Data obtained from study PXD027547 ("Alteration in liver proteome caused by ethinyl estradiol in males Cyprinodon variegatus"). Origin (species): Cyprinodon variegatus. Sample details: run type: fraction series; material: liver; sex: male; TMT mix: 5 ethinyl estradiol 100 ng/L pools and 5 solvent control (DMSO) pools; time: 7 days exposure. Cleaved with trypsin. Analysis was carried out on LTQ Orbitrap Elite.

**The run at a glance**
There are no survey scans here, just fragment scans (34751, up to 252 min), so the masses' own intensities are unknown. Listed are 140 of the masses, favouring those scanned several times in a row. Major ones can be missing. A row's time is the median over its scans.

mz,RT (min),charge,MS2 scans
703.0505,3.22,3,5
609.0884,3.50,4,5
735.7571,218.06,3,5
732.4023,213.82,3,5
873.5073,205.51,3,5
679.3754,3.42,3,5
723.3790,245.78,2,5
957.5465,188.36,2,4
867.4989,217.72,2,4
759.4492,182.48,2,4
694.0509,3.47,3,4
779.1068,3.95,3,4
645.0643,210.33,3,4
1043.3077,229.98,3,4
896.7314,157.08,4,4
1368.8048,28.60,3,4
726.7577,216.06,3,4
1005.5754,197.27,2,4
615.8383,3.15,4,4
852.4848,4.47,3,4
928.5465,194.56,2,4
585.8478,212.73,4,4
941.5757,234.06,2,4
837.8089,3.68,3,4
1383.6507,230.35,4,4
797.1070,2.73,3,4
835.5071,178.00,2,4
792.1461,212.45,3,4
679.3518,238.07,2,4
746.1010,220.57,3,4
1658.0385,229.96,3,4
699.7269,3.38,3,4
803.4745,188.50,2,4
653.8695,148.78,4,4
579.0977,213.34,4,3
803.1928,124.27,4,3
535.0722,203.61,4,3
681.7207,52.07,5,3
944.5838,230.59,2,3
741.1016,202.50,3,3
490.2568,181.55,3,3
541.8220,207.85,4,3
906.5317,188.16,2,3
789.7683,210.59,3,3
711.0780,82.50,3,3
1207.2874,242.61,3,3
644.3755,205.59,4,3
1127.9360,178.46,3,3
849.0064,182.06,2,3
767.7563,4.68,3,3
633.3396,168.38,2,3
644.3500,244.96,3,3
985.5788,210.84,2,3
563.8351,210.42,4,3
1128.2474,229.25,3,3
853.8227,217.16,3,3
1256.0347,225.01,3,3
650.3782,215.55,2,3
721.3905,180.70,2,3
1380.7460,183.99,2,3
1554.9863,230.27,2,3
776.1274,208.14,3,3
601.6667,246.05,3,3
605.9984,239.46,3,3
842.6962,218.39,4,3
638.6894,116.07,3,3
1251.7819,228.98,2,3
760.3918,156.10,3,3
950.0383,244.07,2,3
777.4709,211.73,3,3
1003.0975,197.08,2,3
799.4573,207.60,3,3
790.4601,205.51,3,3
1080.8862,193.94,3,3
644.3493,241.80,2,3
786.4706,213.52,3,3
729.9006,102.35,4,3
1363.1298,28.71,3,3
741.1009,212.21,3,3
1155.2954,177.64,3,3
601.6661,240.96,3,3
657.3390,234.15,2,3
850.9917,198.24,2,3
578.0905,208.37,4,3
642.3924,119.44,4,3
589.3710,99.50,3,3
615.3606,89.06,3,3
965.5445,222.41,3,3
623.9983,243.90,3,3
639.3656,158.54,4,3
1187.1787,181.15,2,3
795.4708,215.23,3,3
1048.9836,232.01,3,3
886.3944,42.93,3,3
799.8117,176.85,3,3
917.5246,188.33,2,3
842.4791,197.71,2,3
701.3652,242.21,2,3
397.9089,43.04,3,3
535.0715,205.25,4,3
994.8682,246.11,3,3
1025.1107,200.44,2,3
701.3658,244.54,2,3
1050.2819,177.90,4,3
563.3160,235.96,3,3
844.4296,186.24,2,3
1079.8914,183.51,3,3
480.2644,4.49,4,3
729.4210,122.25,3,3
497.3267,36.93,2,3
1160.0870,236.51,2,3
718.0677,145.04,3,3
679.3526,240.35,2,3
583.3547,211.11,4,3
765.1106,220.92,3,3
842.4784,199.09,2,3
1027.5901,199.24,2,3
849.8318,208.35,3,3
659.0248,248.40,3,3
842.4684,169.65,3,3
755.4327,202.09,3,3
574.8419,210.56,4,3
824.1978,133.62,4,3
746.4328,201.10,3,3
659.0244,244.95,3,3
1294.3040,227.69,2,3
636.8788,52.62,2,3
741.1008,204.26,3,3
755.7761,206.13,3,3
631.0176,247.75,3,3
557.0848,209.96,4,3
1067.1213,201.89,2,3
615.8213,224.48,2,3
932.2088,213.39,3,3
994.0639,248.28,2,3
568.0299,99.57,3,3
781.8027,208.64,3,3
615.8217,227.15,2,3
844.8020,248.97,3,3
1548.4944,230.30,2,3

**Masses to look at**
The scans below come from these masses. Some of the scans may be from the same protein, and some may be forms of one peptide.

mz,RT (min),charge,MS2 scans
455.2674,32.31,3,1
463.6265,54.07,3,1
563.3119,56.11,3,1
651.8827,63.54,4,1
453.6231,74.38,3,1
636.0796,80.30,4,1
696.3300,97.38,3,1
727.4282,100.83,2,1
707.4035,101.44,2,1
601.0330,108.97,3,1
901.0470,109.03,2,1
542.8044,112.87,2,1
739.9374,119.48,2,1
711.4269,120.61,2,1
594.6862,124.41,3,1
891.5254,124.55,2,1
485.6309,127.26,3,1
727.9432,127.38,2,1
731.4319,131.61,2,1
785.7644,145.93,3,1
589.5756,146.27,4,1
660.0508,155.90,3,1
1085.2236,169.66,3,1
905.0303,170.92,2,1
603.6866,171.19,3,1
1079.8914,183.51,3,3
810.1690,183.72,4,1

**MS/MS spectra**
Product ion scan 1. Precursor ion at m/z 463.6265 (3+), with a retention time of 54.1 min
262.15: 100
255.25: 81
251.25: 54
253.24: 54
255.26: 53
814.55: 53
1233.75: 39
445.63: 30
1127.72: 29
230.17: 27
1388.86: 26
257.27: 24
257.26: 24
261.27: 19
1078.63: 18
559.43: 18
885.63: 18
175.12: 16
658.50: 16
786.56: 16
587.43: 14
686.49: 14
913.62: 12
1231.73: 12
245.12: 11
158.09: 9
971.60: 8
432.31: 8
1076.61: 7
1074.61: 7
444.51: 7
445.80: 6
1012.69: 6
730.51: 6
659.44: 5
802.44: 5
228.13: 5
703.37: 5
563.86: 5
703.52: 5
Best match: (tmt)-K(tmt)VQVVDSR (99%)
Source protein: Sulfurtransferase (A0A3Q2FFJ3)
Ion assignments: 262.15 is y2, 814.55 is b3, 1127.72 is b6, 230.17 is cleaved tag, 1388.86 is p, 559.43 is a1, 885.63 is a4, 175.12 is y1, 658.50 is a2, 786.56 is a3, 587.43 is b1, 686.49 is b2, 913.62 is b4, 245.12 is y2-NH3, 158.09 is y1-NH3, 1012.69 is b5, 802.44 is y7, 703.37 is y6

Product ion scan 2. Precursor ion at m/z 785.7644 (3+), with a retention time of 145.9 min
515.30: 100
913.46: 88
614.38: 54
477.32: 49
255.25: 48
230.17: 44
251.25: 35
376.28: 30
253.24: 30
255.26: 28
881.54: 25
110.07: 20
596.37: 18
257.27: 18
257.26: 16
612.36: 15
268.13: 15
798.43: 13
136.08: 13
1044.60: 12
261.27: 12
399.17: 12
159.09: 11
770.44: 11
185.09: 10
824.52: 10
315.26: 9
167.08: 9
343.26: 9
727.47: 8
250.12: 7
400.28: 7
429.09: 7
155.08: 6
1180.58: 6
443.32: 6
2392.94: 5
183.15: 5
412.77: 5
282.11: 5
Best match: (tmt)-IGDPWDPSTLYGPLHTK(tmt) (99%)
Source protein: Alpha-aminoadipic semialdehyde dehydrogenase (A0A3Q2CLA6)
Ion assignments: 515.30 is b3, 913.46 is b6, 614.38 is y3, 477.32 is y2, 230.17 is cleaved tag, 376.28 is y1, 881.54 is y6, 110.07 is imm(H), 596.37 is y3-H2O, 612.36 is b4, 798.43 is b5, 136.08 is imm(Y), 1044.60 is y7, 399.17 is internal DPW, 159.09 is imm(W), 770.44 is a5, 185.09 is internal PS, 824.52 is y5, 315.26 is a1, 167.08 is internal PS-H2O, 343.26 is b1, 727.47 is y4, 400.28 is b2, 155.08 is internal GP, 1180.58 is b9-H2O, 412.77 is y5 2+

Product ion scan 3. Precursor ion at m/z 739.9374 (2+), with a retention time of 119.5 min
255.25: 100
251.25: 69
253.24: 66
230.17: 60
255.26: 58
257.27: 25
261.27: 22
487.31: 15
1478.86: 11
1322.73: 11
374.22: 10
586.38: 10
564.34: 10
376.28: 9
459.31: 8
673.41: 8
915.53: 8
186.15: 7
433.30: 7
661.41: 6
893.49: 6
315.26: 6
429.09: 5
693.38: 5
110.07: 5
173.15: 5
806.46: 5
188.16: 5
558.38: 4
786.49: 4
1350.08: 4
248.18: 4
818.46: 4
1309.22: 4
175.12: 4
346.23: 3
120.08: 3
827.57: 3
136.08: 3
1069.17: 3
Best match: (tmt)-GSLVSLEMGK(tmt) (99%)
Source protein: Alpha-aminoadipic semialdehyde dehydrogenase (A0A3Q2CLA6)
Ion assignments: 230.17 is cleaved tag, 487.31 is b3, 1478.86 is p, 374.22 is b2, 586.38 is b4, 564.34 is y3, 376.28 is y1, 459.31 is a3, 673.41 is b5, 915.53 is b7, 433.30 is y2, 893.49 is y6, 693.38 is y4, 806.46 is y5, 558.38 is a4, 786.49 is b6, 346.23 is a2

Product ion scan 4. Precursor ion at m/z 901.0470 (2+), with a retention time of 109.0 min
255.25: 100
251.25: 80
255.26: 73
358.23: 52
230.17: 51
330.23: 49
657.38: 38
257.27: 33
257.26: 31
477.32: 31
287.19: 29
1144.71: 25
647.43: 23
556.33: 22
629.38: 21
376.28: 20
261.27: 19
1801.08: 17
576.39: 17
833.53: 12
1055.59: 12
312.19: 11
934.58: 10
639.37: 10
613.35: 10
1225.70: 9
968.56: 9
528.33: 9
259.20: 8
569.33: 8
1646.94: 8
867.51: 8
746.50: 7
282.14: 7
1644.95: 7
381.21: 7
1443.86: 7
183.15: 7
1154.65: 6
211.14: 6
Best match: (tmt)-GAPTTPLTSVAVTK(tmt) (99%)
Source protein: Alpha-aminoadipic semialdehyde dehydrogenase (A0A3Q2CLA6)
Ion assignments: 358.23 is b2, 230.17 is cleaved tag, 330.23 is a2, 657.38 is b5, 477.32 is y2, 287.19 is b1, 1144.71 is y9, 647.43 is y4, 556.33 is b4, 629.38 is a5, 376.28 is y1, 1801.08 is p, 576.39 is y3, 833.53 is y6, 1055.59 is b9, 312.19 is internal TPL, 934.58 is y7, 639.37 is b5-H2O, 1225.70 is b11, 968.56 is b8, 528.33 is a4, 259.20 is a1, 569.33 is internal PLTSVA, 867.51 is b7, 746.50 is y5, 1443.86 is y12, 183.15 is internal PL-CO, 1154.65 is b10, 211.14 is internal PL

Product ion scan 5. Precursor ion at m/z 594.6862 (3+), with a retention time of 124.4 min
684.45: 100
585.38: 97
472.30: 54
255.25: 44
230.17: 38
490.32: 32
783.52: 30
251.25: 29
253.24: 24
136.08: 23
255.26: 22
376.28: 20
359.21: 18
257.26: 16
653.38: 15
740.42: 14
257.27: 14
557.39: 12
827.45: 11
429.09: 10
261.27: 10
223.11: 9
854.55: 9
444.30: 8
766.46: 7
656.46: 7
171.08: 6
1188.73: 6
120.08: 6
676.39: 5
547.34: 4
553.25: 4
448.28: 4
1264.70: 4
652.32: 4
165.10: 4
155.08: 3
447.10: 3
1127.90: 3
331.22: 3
Best match: (tmt)-ELIVVATSSYNK(tmt) (99%)
Source protein: Si:ch211-175m2.5 (A0A3Q2DFW1)
Ion assignments: 684.45 is b4, 585.38 is b3, 472.30 is b2, 230.17 is cleaved tag, 490.32 is y2, 783.52 is b5, 136.08 is imm(Y), 376.28 is y1, 359.21 is b1, 653.38 is y3, 740.42 is y4, 557.39 is a3, 827.45 is y5, 854.55 is b6, 444.30 is a2, 656.46 is a4, 331.22 is a1

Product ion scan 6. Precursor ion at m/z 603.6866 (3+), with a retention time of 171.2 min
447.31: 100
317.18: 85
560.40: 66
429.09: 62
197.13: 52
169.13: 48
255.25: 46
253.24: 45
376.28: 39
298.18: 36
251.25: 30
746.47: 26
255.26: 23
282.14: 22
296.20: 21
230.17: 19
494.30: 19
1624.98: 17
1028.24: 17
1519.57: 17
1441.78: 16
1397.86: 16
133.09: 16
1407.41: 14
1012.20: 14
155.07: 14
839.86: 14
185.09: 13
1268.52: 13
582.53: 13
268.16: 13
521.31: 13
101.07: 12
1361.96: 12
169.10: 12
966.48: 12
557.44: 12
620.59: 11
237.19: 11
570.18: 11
Best match: (ac)-AAPVTPVVSAQWLAK(tmt) (80%)
Source protein: Sulfurtransferase (A0A3Q2FFJ3), if the peptide is right
Ion assignments: 447.31 is y2, 560.40 is y3, 376.28 is y1, 298.18 is internal PVT, 746.47 is y4, 282.14 is b3, 296.20 is internal PVV, 230.17 is cleaved tag, 494.30 is internal PVTPV, 1624.98 is y13, 185.09 is b2, 268.16 is internal APV, 101.07 is imm(Q)

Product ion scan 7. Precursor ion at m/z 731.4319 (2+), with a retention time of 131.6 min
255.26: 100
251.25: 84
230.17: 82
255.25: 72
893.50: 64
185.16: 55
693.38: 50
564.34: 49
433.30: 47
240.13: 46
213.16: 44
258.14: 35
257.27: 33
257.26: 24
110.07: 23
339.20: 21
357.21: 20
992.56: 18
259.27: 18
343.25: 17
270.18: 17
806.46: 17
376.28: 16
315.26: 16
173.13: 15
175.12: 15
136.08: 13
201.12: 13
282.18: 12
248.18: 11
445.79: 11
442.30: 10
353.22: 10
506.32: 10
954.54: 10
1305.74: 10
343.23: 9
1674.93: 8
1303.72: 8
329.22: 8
Against scan 3, this peptide measures about 17.01 Da lighter. The peaks in common include that scan's y1, y2, y3, y4, y5 and y6. Shifted by that mass: scan 3's b2 to 357.21 (b4 here).
Best match: VLGSLVSLEMGK(tmt) (99%)
Source protein: Alpha-aminoadipic semialdehyde dehydrogenase (A0A3Q2CLA6)
Ion assignments: 230.17 is cleaved tag, 893.50 is y6, 185.16 is a2, 693.38 is y4, 564.34 is y3, 433.30 is y2, 240.13 is internal LGS-H2O, 213.16 is b2, 258.14 is internal LGS, 339.20 is b4-H2O, 357.21 is b4, 992.56 is y7, 270.18 is b3, 806.46 is y5, 376.28 is y1, 329.22 is a4

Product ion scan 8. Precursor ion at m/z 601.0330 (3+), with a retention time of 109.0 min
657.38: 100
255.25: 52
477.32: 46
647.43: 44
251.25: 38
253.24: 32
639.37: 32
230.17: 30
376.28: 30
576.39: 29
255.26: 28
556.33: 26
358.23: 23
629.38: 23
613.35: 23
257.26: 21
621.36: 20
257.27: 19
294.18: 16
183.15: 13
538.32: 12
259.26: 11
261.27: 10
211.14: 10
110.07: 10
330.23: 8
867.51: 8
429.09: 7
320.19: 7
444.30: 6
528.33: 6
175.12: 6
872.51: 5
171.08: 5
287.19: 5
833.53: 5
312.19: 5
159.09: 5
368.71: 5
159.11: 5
Same neutral mass as scan 4, at another charge and at about the same time. The peaks in common include scan 4's b4, b5, b7, y1, y2, y3, y4 and y6.
Best match: (tmt)-GAPTTPLTSVAVTK(tmt) (99%)
Source protein: Alpha-aminoadipic semialdehyde dehydrogenase (A0A3Q2CLA6)
Ion assignments: 657.38 is b5, 477.32 is y2, 647.43 is y4, 639.37 is b5-H2O, 230.17 is cleaved tag, 376.28 is y1, 576.39 is y3, 556.33 is b4, 358.23 is b2, 629.38 is a5, 294.18 is internal TPL-H2O, 183.15 is internal PL-CO, 538.32 is b4-H2O, 211.14 is internal PL, 330.23 is a2, 867.51 is b7, 528.33 is a4, 287.19 is b1, 833.53 is y6, 312.19 is internal TPL

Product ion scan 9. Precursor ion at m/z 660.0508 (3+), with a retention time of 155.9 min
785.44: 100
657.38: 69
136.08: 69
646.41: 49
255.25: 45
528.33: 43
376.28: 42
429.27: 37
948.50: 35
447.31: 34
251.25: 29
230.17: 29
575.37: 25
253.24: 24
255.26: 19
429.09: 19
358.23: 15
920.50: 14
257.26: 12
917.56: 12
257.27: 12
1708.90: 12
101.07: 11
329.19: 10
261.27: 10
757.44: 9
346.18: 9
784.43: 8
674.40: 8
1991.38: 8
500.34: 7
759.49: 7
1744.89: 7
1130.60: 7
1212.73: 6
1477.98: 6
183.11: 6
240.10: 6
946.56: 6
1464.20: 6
Best match: (tmt)-QAVEQYLSAIAQAK(tmt) (99%)
Source protein: Alpha-aminoadipic semialdehyde dehydrogenase (A0A3Q2CLA6)
Ion assignments: 785.44 is b5, 657.38 is b4, 136.08 is imm(Y), 646.41 is y4, 528.33 is b3, 376.28 is y1, 429.27 is b2, 948.50 is b6, 447.31 is y2, 230.17 is cleaved tag, 575.37 is y3, 358.23 is b1, 917.56 is y7, 101.07 is imm(Q), 757.44 is a5, 500.34 is a3, 759.49 is y5, 1130.60 is b8-H2O

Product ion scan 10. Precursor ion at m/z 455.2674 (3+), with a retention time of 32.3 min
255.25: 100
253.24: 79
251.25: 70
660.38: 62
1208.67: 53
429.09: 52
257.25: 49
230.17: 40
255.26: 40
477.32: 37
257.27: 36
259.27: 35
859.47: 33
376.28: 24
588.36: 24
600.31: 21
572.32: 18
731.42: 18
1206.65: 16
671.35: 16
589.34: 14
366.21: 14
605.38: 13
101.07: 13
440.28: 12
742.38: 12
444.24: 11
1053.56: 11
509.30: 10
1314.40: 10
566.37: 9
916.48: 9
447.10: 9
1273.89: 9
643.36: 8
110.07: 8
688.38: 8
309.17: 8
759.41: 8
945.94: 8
Best match: (tmt)-RAC(cam)AAQTK(tmt) (99%)
Source protein: Proteasome 26S subunit, ATPase 3 (A0A3Q2E0N3)
Ion assignments: 660.38 is a4, 230.17 is cleaved tag, 477.32 is y2, 376.28 is y1, 588.36 is y3-NH3, 600.31 is b3-NH3, 731.42 is a5, 671.35 is b4-NH3, 589.34 is a3, 605.38 is y3, 101.07 is imm(Q), 440.28 is b2-NH3, 742.38 is b5-NH3, 444.24 is b6 2+, 688.38 is b4, 309.17 is b3 2+, 759.41 is b5

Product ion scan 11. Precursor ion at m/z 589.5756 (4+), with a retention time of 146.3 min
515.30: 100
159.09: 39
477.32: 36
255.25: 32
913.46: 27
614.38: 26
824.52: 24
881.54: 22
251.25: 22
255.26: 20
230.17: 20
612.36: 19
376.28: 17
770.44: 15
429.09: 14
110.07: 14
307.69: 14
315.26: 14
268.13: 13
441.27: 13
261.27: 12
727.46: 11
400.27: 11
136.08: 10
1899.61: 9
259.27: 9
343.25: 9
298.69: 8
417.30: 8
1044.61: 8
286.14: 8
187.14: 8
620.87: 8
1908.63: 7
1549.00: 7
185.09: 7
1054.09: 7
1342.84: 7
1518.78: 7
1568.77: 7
The same neutral mass as scan 2, at another charge and at about the same time. The peaks in common include that scan's b6, y1, y2, y3, y4, y5, y6 and y7.
Best match: (tmt)-IGDPWDPSTLYGPLHTK(tmt) (99%)
Source protein: Alpha-aminoadipic semialdehyde dehydrogenase (A0A3Q2CLA6)
Ion assignments: 515.30 is b3, 159.09 is imm(W), 477.32 is y2, 913.46 is b6, 614.38 is y3, 824.52 is y5, 881.54 is y6, 230.17 is cleaved tag, 612.36 is b4, 376.28 is y1, 110.07 is imm(H), 307.69 is y3 2+, 315.26 is a1, 268.13 is internal PST-H2O, 441.27 is y6 2+, 727.46 is y4, 400.27 is b2, 136.08 is imm(Y), 343.25 is b1, 298.69 is y3-H2O 2+, 1044.61 is y7, 286.14 is internal PST, 620.87 is y9-H2O 2+, 185.09 is internal PS

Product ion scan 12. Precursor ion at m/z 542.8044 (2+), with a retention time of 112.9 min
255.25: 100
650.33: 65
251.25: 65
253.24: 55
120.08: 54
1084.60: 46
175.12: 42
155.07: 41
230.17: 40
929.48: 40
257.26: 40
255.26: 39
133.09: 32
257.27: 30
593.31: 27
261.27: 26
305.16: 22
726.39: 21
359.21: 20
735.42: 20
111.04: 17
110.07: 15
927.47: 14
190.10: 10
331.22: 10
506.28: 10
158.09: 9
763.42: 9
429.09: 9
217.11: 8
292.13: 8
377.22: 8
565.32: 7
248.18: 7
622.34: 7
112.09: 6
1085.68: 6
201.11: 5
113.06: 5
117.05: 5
Best match: (tmt)-EFSGIFR (99%)
Source protein: Vesicle-fusing ATPase (A0A3Q2FJQ8)
Ion assignments: 650.33 is b4, 120.08 is imm(F), 1084.60 is p, 175.12 is y1, 230.17 is cleaved tag, 593.31 is b3, 305.16 is y2-NH3, 726.39 is y6, 359.21 is b1, 735.42 is a5, 331.22 is a1, 506.28 is b2, 158.09 is y1-NH3, 763.42 is b5, 292.13 is internal FSG, 565.32 is a3, 622.34 is a4, 112.09 is imm(R-NH3)

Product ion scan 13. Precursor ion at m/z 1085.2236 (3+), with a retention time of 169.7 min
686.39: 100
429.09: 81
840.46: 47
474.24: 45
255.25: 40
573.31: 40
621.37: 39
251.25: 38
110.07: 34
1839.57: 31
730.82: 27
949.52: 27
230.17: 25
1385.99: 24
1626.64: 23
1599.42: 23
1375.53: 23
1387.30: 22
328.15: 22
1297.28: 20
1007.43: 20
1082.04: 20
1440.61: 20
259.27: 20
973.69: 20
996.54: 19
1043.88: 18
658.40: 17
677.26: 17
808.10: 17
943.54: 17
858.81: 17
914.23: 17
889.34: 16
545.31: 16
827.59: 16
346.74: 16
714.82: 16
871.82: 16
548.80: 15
Best match: (tmt)-EDVLPGHFPETINM(ox)PFTSFLDSTGK(tmt) (90%)
Source protein: Sulfurtransferase (A0A3Q2FFJ3)
Ion assignments: 686.39 is b4, 840.46 is b6, 474.24 is b2, 573.31 is b3, 621.37 is y4, 110.07 is imm(H), 230.17 is cleaved tag, 328.15 is internal PET, 658.40 is a4, 545.31 is a3

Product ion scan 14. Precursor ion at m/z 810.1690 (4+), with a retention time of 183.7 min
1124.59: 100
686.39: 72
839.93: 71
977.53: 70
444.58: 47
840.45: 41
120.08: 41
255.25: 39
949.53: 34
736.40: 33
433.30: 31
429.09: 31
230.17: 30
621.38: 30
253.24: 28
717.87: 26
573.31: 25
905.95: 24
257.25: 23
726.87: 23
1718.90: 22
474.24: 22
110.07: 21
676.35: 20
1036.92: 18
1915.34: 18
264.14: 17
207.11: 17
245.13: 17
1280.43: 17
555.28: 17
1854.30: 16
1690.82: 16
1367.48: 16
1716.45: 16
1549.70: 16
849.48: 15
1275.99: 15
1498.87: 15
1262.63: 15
Compared with scan 13, this peptide measures about 16.00 Da lighter. Shared peaks include that scan's b2, b3, b4 and y4.
Best match: (tmt)-EDVLPGHFPETINMPFTSFLDSTGK(tmt) (90%)
Source protein: Sulfurtransferase (A0A3Q2FFJ3)
Ion assignments: 1124.59 is b8, 686.39 is b4, 839.93 is b13 2+, 977.53 is b7, 120.08 is imm(F), 949.53 is a7, 736.40 is y5, 433.30 is y2, 230.17 is cleaved tag, 621.38 is y4, 573.31 is b3, 474.24 is b2, 110.07 is imm(H), 245.13 is internal FP, 555.28 is internal PETIN, 849.48 is y6

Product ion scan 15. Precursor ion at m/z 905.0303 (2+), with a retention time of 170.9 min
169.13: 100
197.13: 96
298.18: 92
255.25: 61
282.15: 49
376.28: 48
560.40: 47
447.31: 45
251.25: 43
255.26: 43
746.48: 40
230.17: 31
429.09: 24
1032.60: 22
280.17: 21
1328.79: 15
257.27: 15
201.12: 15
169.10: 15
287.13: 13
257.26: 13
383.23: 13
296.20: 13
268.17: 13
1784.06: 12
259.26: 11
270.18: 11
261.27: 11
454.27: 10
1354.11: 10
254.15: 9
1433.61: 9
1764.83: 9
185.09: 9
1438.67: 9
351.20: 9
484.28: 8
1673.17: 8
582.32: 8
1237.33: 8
Best match: (ac)-AAPVTPVVSAQWLAK(tmt) (95%)
Source protein: Sulfurtransferase (A0A3Q2FFJ3)
Ion assignments: 298.18 is internal PVT, 282.15 is b3, 376.28 is y1, 560.40 is y3, 447.31 is y2, 746.48 is y4, 230.17 is cleaved tag, 1032.60 is y7, 280.17 is internal PVT-H2O, 287.13 is internal SAQ, 383.23 is internal PVVS, 296.20 is internal PVV, 268.17 is internal APV, 454.27 is internal PVVSA, 254.15 is a3, 185.09 is b2, 582.32 is internal PVVSAQ

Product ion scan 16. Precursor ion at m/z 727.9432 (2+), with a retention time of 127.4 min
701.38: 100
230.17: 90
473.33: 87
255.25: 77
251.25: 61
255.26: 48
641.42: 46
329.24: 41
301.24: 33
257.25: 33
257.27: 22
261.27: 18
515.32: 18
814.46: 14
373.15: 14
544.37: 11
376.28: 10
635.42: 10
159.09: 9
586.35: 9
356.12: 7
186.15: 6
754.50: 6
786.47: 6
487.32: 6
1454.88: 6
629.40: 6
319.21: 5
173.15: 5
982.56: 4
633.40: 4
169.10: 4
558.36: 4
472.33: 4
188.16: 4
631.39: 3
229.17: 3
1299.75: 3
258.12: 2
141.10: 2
Best match: (tmt)-VWADIPAPK(tmt) (99%)
Source protein: Alpha-aminoadipic semialdehyde dehydrogenase (A0A3Q2CLA6)
Ion assignments: 701.38 is b4, 230.17 is cleaved tag, 473.33 is y2, 641.42 is y4, 329.24 is b1, 301.24 is a1, 515.32 is b2, 814.46 is b5, 373.15 is internal WAD, 544.37 is y3, 376.28 is y1, 159.09 is imm(W), 586.35 is b3, 754.50 is y5, 786.47 is a5, 487.32 is a2, 1454.88 is p, 982.56 is b7, 169.10 is internal PA, 558.36 is a3, 258.12 is internal WA, 141.10 is internal PA-CO

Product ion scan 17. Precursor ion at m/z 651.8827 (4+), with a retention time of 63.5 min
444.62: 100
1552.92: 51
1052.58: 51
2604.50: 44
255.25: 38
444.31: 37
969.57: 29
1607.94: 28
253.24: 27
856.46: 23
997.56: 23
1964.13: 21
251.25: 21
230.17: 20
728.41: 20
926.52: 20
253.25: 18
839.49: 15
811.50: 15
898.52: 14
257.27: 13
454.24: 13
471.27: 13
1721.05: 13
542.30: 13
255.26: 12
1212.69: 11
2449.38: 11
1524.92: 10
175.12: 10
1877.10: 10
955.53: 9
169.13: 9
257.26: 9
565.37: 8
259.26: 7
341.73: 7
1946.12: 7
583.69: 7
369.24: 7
Best match: (tmt)-RPVQESAPTK(tmt)PVQSVAPQAR (99%)
Source protein: Drebrin 1 (A0A3Q2G3L2)
Ion assignments: 1552.92 is b10, 1052.58 is y10, 2604.50 is p, 969.57 is a7, 1607.94 is y13, 856.46 is y8, 997.56 is b7, 1964.13 is b14, 230.17 is cleaved tag, 728.41 is y7, 926.52 is b6, 839.49 is b5, 811.50 is a5, 898.52 is a6, 454.24 is y4-NH3, 471.27 is y4, 542.30 is y5, 1524.92 is a10, 175.12 is y1, 1877.10 is b13, 955.53 is y9, 565.37 is b3-NH3, 1946.12 is b14-H2O, 583.69 is b12 3+

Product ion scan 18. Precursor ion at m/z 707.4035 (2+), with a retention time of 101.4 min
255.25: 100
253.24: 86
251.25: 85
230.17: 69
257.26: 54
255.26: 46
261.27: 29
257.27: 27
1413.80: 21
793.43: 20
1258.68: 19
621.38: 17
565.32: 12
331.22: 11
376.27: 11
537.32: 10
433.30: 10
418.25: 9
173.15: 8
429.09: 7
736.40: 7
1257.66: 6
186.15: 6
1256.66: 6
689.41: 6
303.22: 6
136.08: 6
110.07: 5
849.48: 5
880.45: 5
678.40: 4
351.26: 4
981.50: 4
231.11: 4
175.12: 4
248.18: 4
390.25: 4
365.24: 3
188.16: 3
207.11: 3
Relative to scan 14, the neutral mass is about 1823.85 Da lighter. The peaks in common include that scan's y2, y4, y5 and y6.
Best match: (tmt)-TSFLDSTGK(tmt) (99%)
Source protein: Sulfurtransferase (A0A3Q2FFJ3)
Ion assignments: 230.17 is cleaved tag, 1413.80 is p, 793.43 is b5, 621.38 is y4, 565.32 is b3, 331.22 is b1, 376.27 is y1, 537.32 is a3, 433.30 is y2, 418.25 is b2, 736.40 is y5, 303.22 is a1, 849.48 is y6, 880.45 is b6, 678.40 is b4, 981.50 is b7, 390.25 is a2

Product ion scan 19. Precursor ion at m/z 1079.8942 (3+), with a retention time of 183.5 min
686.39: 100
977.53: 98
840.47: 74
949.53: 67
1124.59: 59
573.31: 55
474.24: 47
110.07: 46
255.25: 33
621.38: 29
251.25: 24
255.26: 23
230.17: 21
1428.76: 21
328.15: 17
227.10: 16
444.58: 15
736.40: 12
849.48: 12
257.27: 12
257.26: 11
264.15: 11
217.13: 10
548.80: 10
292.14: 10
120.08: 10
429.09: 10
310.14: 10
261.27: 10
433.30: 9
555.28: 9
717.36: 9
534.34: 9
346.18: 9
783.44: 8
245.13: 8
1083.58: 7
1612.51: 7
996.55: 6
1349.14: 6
The same neutral mass as scan 14, at another charge and at about the same time. The peaks in common include scan 14's b3, b4, b7, b8, y2, y4, y5 and y6.
Best match: (tmt)-EDVLPGHFPETINMPFTSFLDSTGK(tmt) (99%)
Source protein: Sulfurtransferase (A0A3Q2FFJ3)
Ion assignments: 686.39 is b4, 977.53 is b7, 840.47 is b6, 949.53 is a7, 1124.59 is b8, 573.31 is b3, 474.24 is b2, 110.07 is imm(H), 621.38 is y4, 230.17 is cleaved tag, 1428.76 is y11, 328.15 is internal PET, 227.10 is internal PE, 736.40 is y5, 849.48 is y6, 217.13 is internal FP-CO, 292.14 is internal PGH, 120.08 is imm(F), 310.14 is internal PET-H2O, 433.30 is y2, 555.28 is internal PETIN, 717.36 is b11-H2O 2+, 534.34 is y3, 346.18 is internal PFT, 783.44 is b5, 245.13 is internal FP, 1083.58 is y8, 996.55 is y7

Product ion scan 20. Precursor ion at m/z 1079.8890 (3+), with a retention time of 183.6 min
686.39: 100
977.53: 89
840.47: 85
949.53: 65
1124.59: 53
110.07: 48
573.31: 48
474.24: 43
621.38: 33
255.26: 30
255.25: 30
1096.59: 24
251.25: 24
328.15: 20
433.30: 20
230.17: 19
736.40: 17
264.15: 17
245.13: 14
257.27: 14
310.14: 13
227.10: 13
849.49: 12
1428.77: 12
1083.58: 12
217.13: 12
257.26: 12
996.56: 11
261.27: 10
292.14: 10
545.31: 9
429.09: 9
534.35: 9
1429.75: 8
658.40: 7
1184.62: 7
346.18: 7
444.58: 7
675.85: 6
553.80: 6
Same neutral mass as scan 14, in a different charge state and at about the same time. Shared peaks include that scan's b3, b4, b7, b8, y2, y4, y5 and y6.
Best match: (tmt)-EDVLPGHFPETINMPFTSFLDSTGK(tmt) (99%)
Source protein: Sulfurtransferase (A0A3Q2FFJ3)
Ion assignments: 686.39 is b4, 977.53 is b7, 840.47 is b6, 949.53 is a7, 1124.59 is b8, 110.07 is imm(H), 573.31 is b3, 474.24 is b2, 621.38 is y4, 1096.59 is a8, 328.15 is internal PET, 433.30 is y2, 230.17 is cleaved tag, 736.40 is y5, 245.13 is internal FP, 310.14 is internal PET-H2O, 227.10 is internal PE, 849.49 is y6, 1428.77 is y11, 1083.58 is y8, 217.13 is internal FP-CO, 996.56 is y7, 292.14 is internal PGH, 545.31 is a3, 534.35 is y3, 658.40 is a4, 346.18 is internal PFT, 675.85 is b10 2+, 553.80 is b8-H2O 2+

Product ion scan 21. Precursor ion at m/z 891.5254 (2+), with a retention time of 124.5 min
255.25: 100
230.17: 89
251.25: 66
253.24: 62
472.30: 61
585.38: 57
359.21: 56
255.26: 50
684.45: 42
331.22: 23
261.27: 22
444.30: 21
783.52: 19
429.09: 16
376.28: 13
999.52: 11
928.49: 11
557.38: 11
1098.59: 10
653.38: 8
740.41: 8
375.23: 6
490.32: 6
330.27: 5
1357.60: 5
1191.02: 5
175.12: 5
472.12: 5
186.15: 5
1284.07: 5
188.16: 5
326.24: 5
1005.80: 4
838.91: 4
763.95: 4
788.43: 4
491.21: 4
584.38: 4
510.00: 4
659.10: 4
The same neutral mass as scan 5, at another charge and at about the same time. Recurring here: that scan's b2, b3, b4, b5, y1, y2, y3 and y4.
Best match: (tmt)-ELIVVATSSYNK(tmt) (99%)
Source protein: Si:ch211-175m2.5 (A0A3Q2DFW1)
Ion assignments: 230.17 is cleaved tag, 472.30 is b2, 585.38 is b3, 359.21 is b1, 684.45 is b4, 331.22 is a1, 444.30 is a2, 783.52 is b5, 376.28 is y1, 999.52 is y7, 928.49 is y6, 557.38 is a3, 1098.59 is y8, 653.38 is y3, 740.41 is y4, 490.32 is y2, 326.24 is internal LIV

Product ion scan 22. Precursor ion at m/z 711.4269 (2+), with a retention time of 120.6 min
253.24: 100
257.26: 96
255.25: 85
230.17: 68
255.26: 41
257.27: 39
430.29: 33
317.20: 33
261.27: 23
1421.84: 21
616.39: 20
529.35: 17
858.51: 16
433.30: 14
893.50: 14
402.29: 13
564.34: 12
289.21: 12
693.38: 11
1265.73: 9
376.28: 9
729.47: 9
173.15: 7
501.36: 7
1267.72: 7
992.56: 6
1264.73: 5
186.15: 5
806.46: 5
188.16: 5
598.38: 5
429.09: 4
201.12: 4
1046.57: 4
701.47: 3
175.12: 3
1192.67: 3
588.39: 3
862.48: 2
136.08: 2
Relative to scan 7, the neutral mass is about 40.01 Da lighter. The peaks in common include that scan's y1, y2, y3, y4, y5, y6 and y7. Shifted by that mass: that scan's b4 to 317.20 (b1 here).
Best match: (tmt)-SLVSLEMGK(tmt) (99%)
Source protein: Alpha-aminoadipic semialdehyde dehydrogenase (A0A3Q2CLA6)
Ion assignments: 230.17 is cleaved tag, 430.29 is b2, 317.20 is b1, 1421.84 is p, 616.39 is b4, 529.35 is b3, 858.51 is b6, 433.30 is y2, 893.50 is y6, 402.29 is a2, 564.34 is y3, 289.21 is a1, 693.38 is y4, 376.28 is y1, 729.47 is b5, 501.36 is a3, 992.56 is y7, 806.46 is y5, 598.38 is b4-H2O, 1046.57 is b8, 701.47 is a5, 588.39 is a4

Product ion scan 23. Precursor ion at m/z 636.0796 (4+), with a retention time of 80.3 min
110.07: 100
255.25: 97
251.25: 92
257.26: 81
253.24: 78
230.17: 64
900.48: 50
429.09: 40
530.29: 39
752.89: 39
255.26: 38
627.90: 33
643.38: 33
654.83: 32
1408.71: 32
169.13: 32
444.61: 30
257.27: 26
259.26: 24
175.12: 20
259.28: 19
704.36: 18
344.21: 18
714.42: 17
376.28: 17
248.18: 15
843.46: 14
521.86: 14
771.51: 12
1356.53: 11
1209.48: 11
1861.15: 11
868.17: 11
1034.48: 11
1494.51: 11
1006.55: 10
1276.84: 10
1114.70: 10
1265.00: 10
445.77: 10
Best match: (tmt)-NWLAEGHPVTSDC(cam)SK(tmt)PER (99%)
Source protein: Sulfurtransferase (A0A3Q2FFJ3)
Ion assignments: 110.07 is imm(H), 230.17 is cleaved tag, 900.48 is b6, 530.29 is b2, 752.89 is y11 2+, 643.38 is b3, 654.83 is y9 2+, 175.12 is y1, 704.36 is y10 2+, 344.21 is b1, 714.42 is b4, 843.46 is b5

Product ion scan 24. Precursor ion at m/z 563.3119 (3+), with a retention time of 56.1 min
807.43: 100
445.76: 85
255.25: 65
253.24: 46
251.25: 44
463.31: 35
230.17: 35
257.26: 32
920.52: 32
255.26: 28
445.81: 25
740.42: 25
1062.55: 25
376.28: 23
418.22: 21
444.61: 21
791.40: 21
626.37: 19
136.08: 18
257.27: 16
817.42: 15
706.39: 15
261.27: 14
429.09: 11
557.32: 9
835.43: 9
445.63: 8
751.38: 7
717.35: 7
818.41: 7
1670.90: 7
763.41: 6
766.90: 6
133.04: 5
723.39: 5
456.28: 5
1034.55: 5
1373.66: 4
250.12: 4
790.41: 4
Best match: (tmt)-RSTC(cam)TINYSK(tmt) (99%)
Source protein: Alpha-aminoadipic semialdehyde dehydrogenase (A0A3Q2CLA6)
Ion assignments: 807.43 is a5, 463.31 is y2, 230.17 is cleaved tag, 740.42 is y4, 1062.55 is b7, 376.28 is y1, 418.22 is b5 2+, 626.37 is y3, 136.08 is imm(Y), 817.42 is b5-H2O, 557.32 is b3-NH3, 835.43 is b5, 717.35 is b4-NH3, 818.41 is b5-NH3, 133.04 is imm(C(cam)), 723.39 is y4-NH3, 456.28 is b2-NH3

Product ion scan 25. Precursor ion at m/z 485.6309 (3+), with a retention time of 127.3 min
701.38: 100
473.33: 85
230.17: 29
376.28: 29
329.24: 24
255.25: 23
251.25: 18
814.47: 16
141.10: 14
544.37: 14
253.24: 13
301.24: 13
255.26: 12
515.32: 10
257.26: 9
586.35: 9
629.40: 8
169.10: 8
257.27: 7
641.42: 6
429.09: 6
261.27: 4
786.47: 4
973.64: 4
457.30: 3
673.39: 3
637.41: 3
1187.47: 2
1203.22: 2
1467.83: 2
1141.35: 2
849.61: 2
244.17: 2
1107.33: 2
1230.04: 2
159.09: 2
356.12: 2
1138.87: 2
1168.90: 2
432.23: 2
Same neutral mass as scan 16, at another charge and at about the same time. Shared peaks include scan 16's b2, b3, b4, b5, y1, y2, y3 and y4.
Best match: (tmt)-VWADIPAPK(tmt) (99%)
Source protein: Alpha-aminoadipic semialdehyde dehydrogenase (A0A3Q2CLA6)
Ion assignments: 701.38 is b4, 473.33 is y2, 230.17 is cleaved tag, 376.28 is y1, 329.24 is b1, 814.47 is b5, 141.10 is internal PA-CO, 544.37 is y3, 301.24 is a1, 515.32 is b2, 586.35 is b3, 169.10 is internal PA, 641.42 is y4, 786.47 is a5, 673.39 is a4, 159.09 is imm(W)

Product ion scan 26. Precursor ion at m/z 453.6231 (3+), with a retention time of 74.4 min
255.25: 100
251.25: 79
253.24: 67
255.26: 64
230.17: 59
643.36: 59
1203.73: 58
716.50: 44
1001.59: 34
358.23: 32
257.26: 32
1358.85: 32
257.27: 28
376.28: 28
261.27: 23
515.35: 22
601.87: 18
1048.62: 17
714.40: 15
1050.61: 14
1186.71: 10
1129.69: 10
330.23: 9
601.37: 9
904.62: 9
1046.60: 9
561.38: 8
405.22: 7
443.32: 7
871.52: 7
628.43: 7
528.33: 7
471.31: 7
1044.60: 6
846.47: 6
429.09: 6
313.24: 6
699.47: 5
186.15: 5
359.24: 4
Best match: (tmt)-QIGDALRK(tmt) (99%)
Source protein: Alpha-aminoadipic semialdehyde dehydrogenase (A0A3Q2CLA6)
Ion assignments: 230.17 is cleaved tag, 643.36 is b4, 716.50 is y4, 358.23 is b1, 1358.85 is p, 376.28 is y1, 515.35 is y2-NH3, 714.40 is b5, 330.23 is a1, 443.32 is a2, 871.52 is y6-NH3, 628.43 is y3-NH3, 528.33 is b3, 471.31 is b2, 699.47 is y4-NH3

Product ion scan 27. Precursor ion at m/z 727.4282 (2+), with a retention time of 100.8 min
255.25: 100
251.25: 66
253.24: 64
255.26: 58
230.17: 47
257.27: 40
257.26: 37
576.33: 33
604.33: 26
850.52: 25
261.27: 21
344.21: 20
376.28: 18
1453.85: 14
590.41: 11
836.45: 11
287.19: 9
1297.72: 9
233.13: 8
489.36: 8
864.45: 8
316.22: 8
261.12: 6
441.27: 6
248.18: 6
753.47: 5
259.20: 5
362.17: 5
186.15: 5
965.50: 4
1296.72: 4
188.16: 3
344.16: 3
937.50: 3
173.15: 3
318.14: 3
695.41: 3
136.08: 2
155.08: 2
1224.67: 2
Best match: (tmt)-GGPYPYTLK(tmt) (99%)
Source protein: Heterogeneous nuclear ribonucleoprotein L2 (A0A3Q2EFL3)
Ion assignments: 230.17 is cleaved tag, 576.33 is a4, 604.33 is b4, 850.52 is y5, 344.21 is b2, 376.28 is y1, 1453.85 is p, 590.41 is y3, 836.45 is a6, 287.19 is b1, 489.36 is y2, 864.45 is b6, 316.22 is a2, 441.27 is b3, 753.47 is y4, 259.20 is a1, 362.17 is internal PYT, 965.50 is b7, 344.16 is internal PYT-H2O, 937.50 is a7, 318.14 is internal GPY, 136.08 is imm(Y)

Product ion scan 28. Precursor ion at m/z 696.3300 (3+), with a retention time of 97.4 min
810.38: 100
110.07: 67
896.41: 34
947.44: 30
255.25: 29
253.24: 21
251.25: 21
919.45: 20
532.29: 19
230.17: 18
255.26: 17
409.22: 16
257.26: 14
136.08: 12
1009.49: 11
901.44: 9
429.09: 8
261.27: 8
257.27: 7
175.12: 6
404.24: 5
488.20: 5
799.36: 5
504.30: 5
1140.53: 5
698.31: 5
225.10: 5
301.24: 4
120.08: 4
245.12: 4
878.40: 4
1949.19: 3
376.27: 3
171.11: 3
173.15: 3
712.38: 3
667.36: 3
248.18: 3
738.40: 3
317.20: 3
Best match: (tmt)-SSQYDHMLPTSSDFSR (99%)
Source protein: Sulfurtransferase (A0A3Q2FFJ3)
Ion assignments: 810.38 is b5, 110.07 is imm(H), 896.41 is y8, 947.44 is b6, 919.45 is a6, 532.29 is b3, 230.17 is cleaved tag, 409.22 is y3, 136.08 is imm(Y), 1009.49 is y9, 175.12 is y1, 404.24 is b2, 488.20 is internal PTSSD, 799.36 is y7, 504.30 is a3, 1140.53 is y10, 698.31 is y6, 120.08 is imm(F), 245.12 is y2-NH3, 878.40 is y8-H2O, 317.20 is b1

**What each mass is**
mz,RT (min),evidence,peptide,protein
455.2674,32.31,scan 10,(tmt)-RAC(cam)AAQTK(tmt),"Proteasome 26S subunit, ATPase 3 (A0A3Q2E0N3)"
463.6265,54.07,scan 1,(tmt)-K(tmt)VQVVDSR,Sulfurtransferase (A0A3Q2FFJ3)
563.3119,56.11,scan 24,(tmt)-RSTC(cam)TINYSK(tmt),Alpha-aminoadipic semialdehyde dehydrogenase (A0A3Q2CLA6)
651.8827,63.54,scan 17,(tmt)-RPVQESAPTK(tmt)PVQSVAPQAR,Drebrin 1 (A0A3Q2G3L2)
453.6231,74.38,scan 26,(tmt)-QIGDALRK(tmt),Alpha-aminoadipic semialdehyde dehydrogenase (A0A3Q2CLA6)
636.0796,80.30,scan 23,(tmt)-NWLAEGHPVTSDC(cam)SK(tmt)PER,Sulfurtransferase (A0A3Q2FFJ3)
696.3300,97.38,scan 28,(tmt)-SSQYDHMLPTSSDFSR,Sulfurtransferase (A0A3Q2FFJ3)
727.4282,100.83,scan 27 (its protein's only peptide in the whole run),(tmt)-GGPYPYTLK(tmt),Heterogeneous nuclear ribonucleoprotein L2 (A0A3Q2EFL3) (rests on one peptide)
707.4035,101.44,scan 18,(tmt)-TSFLDSTGK(tmt),Sulfurtransferase (A0A3Q2FFJ3)
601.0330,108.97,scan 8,(tmt)-GAPTTPLTSVAVTK(tmt),Alpha-aminoadipic semialdehyde dehydrogenase (A0A3Q2CLA6)
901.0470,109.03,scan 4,(tmt)-GAPTTPLTSVAVTK(tmt),Alpha-aminoadipic semialdehyde dehydrogenase (A0A3Q2CLA6)
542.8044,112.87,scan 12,(tmt)-EFSGIFR,Vesicle-fusing ATPase (A0A3Q2FJQ8)
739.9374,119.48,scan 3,(tmt)-GSLVSLEMGK(tmt),Alpha-aminoadipic semialdehyde dehydrogenase (A0A3Q2CLA6)
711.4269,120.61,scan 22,(tmt)-SLVSLEMGK(tmt),Alpha-aminoadipic semialdehyde dehydrogenase (A0A3Q2CLA6)
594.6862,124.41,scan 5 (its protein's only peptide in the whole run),(tmt)-ELIVVATSSYNK(tmt),Si:ch211-175m2.5 (A0A3Q2DFW1) (rests on one peptide)
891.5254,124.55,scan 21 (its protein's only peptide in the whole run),(tmt)-ELIVVATSSYNK(tmt),Si:ch211-175m2.5 (A0A3Q2DFW1) (rests on one peptide)
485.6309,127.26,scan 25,(tmt)-VWADIPAPK(tmt),Alpha-aminoadipic semialdehyde dehydrogenase (A0A3Q2CLA6)
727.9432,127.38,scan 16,(tmt)-VWADIPAPK(tmt),Alpha-aminoadipic semialdehyde dehydrogenase (A0A3Q2CLA6)
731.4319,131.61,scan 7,VLGSLVSLEMGK(tmt),Alpha-aminoadipic semialdehyde dehydrogenase (A0A3Q2CLA6)
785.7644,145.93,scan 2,(tmt)-IGDPWDPSTLYGPLHTK(tmt),Alpha-aminoadipic semialdehyde dehydrogenase (A0A3Q2CLA6)
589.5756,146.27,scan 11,(tmt)-IGDPWDPSTLYGPLHTK(tmt),Alpha-aminoadipic semialdehyde dehydrogenase (A0A3Q2CLA6)
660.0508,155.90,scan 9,(tmt)-QAVEQYLSAIAQAK(tmt),Alpha-aminoadipic semialdehyde dehydrogenase (A0A3Q2CLA6)
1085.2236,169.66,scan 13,(tmt)-EDVLPGHFPETINM(ox)PFTSFLDSTGK(tmt),Sulfurtransferase (A0A3Q2FFJ3)
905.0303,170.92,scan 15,(ac)-AAPVTPVVSAQWLAK(tmt),Sulfurtransferase (A0A3Q2FFJ3)
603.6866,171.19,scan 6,(ac)-AAPVTPVVSAQWLAK(tmt) (uncertain),"Sulfurtransferase (A0A3Q2FFJ3), if the peptide is right"
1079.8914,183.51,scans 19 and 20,(tmt)-EDVLPGHFPETINMPFTSFLDSTGK(tmt),Sulfurtransferase (A0A3Q2FFJ3)
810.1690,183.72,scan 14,(tmt)-EDVLPGHFPETINMPFTSFLDSTGK(tmt),Sulfurtransferase (A0A3Q2FFJ3)

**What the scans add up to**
- Scans 1, 13, 14, 15, 18, 19, 20, 23 and 28: 6 peptides of Sulfurtransferase (A0A3Q2FFJ3). These scans cover residues 2-16, 67-82, 132-149, 175-182 and 196-220 of its 295 residues. Scan 6 may belong here too.
- Scans 2, 3, 4, 7, 8, 9, 11, 16, 22, 24, 25 and 26: 9 peptides of Alpha-aminoadipic semialdehyde dehydrogenase (A0A3Q2CLA6). These scans cover residues 104-112, 119-126, 130-141, 222-235, 362-392 and 522-531 of its 542 residues.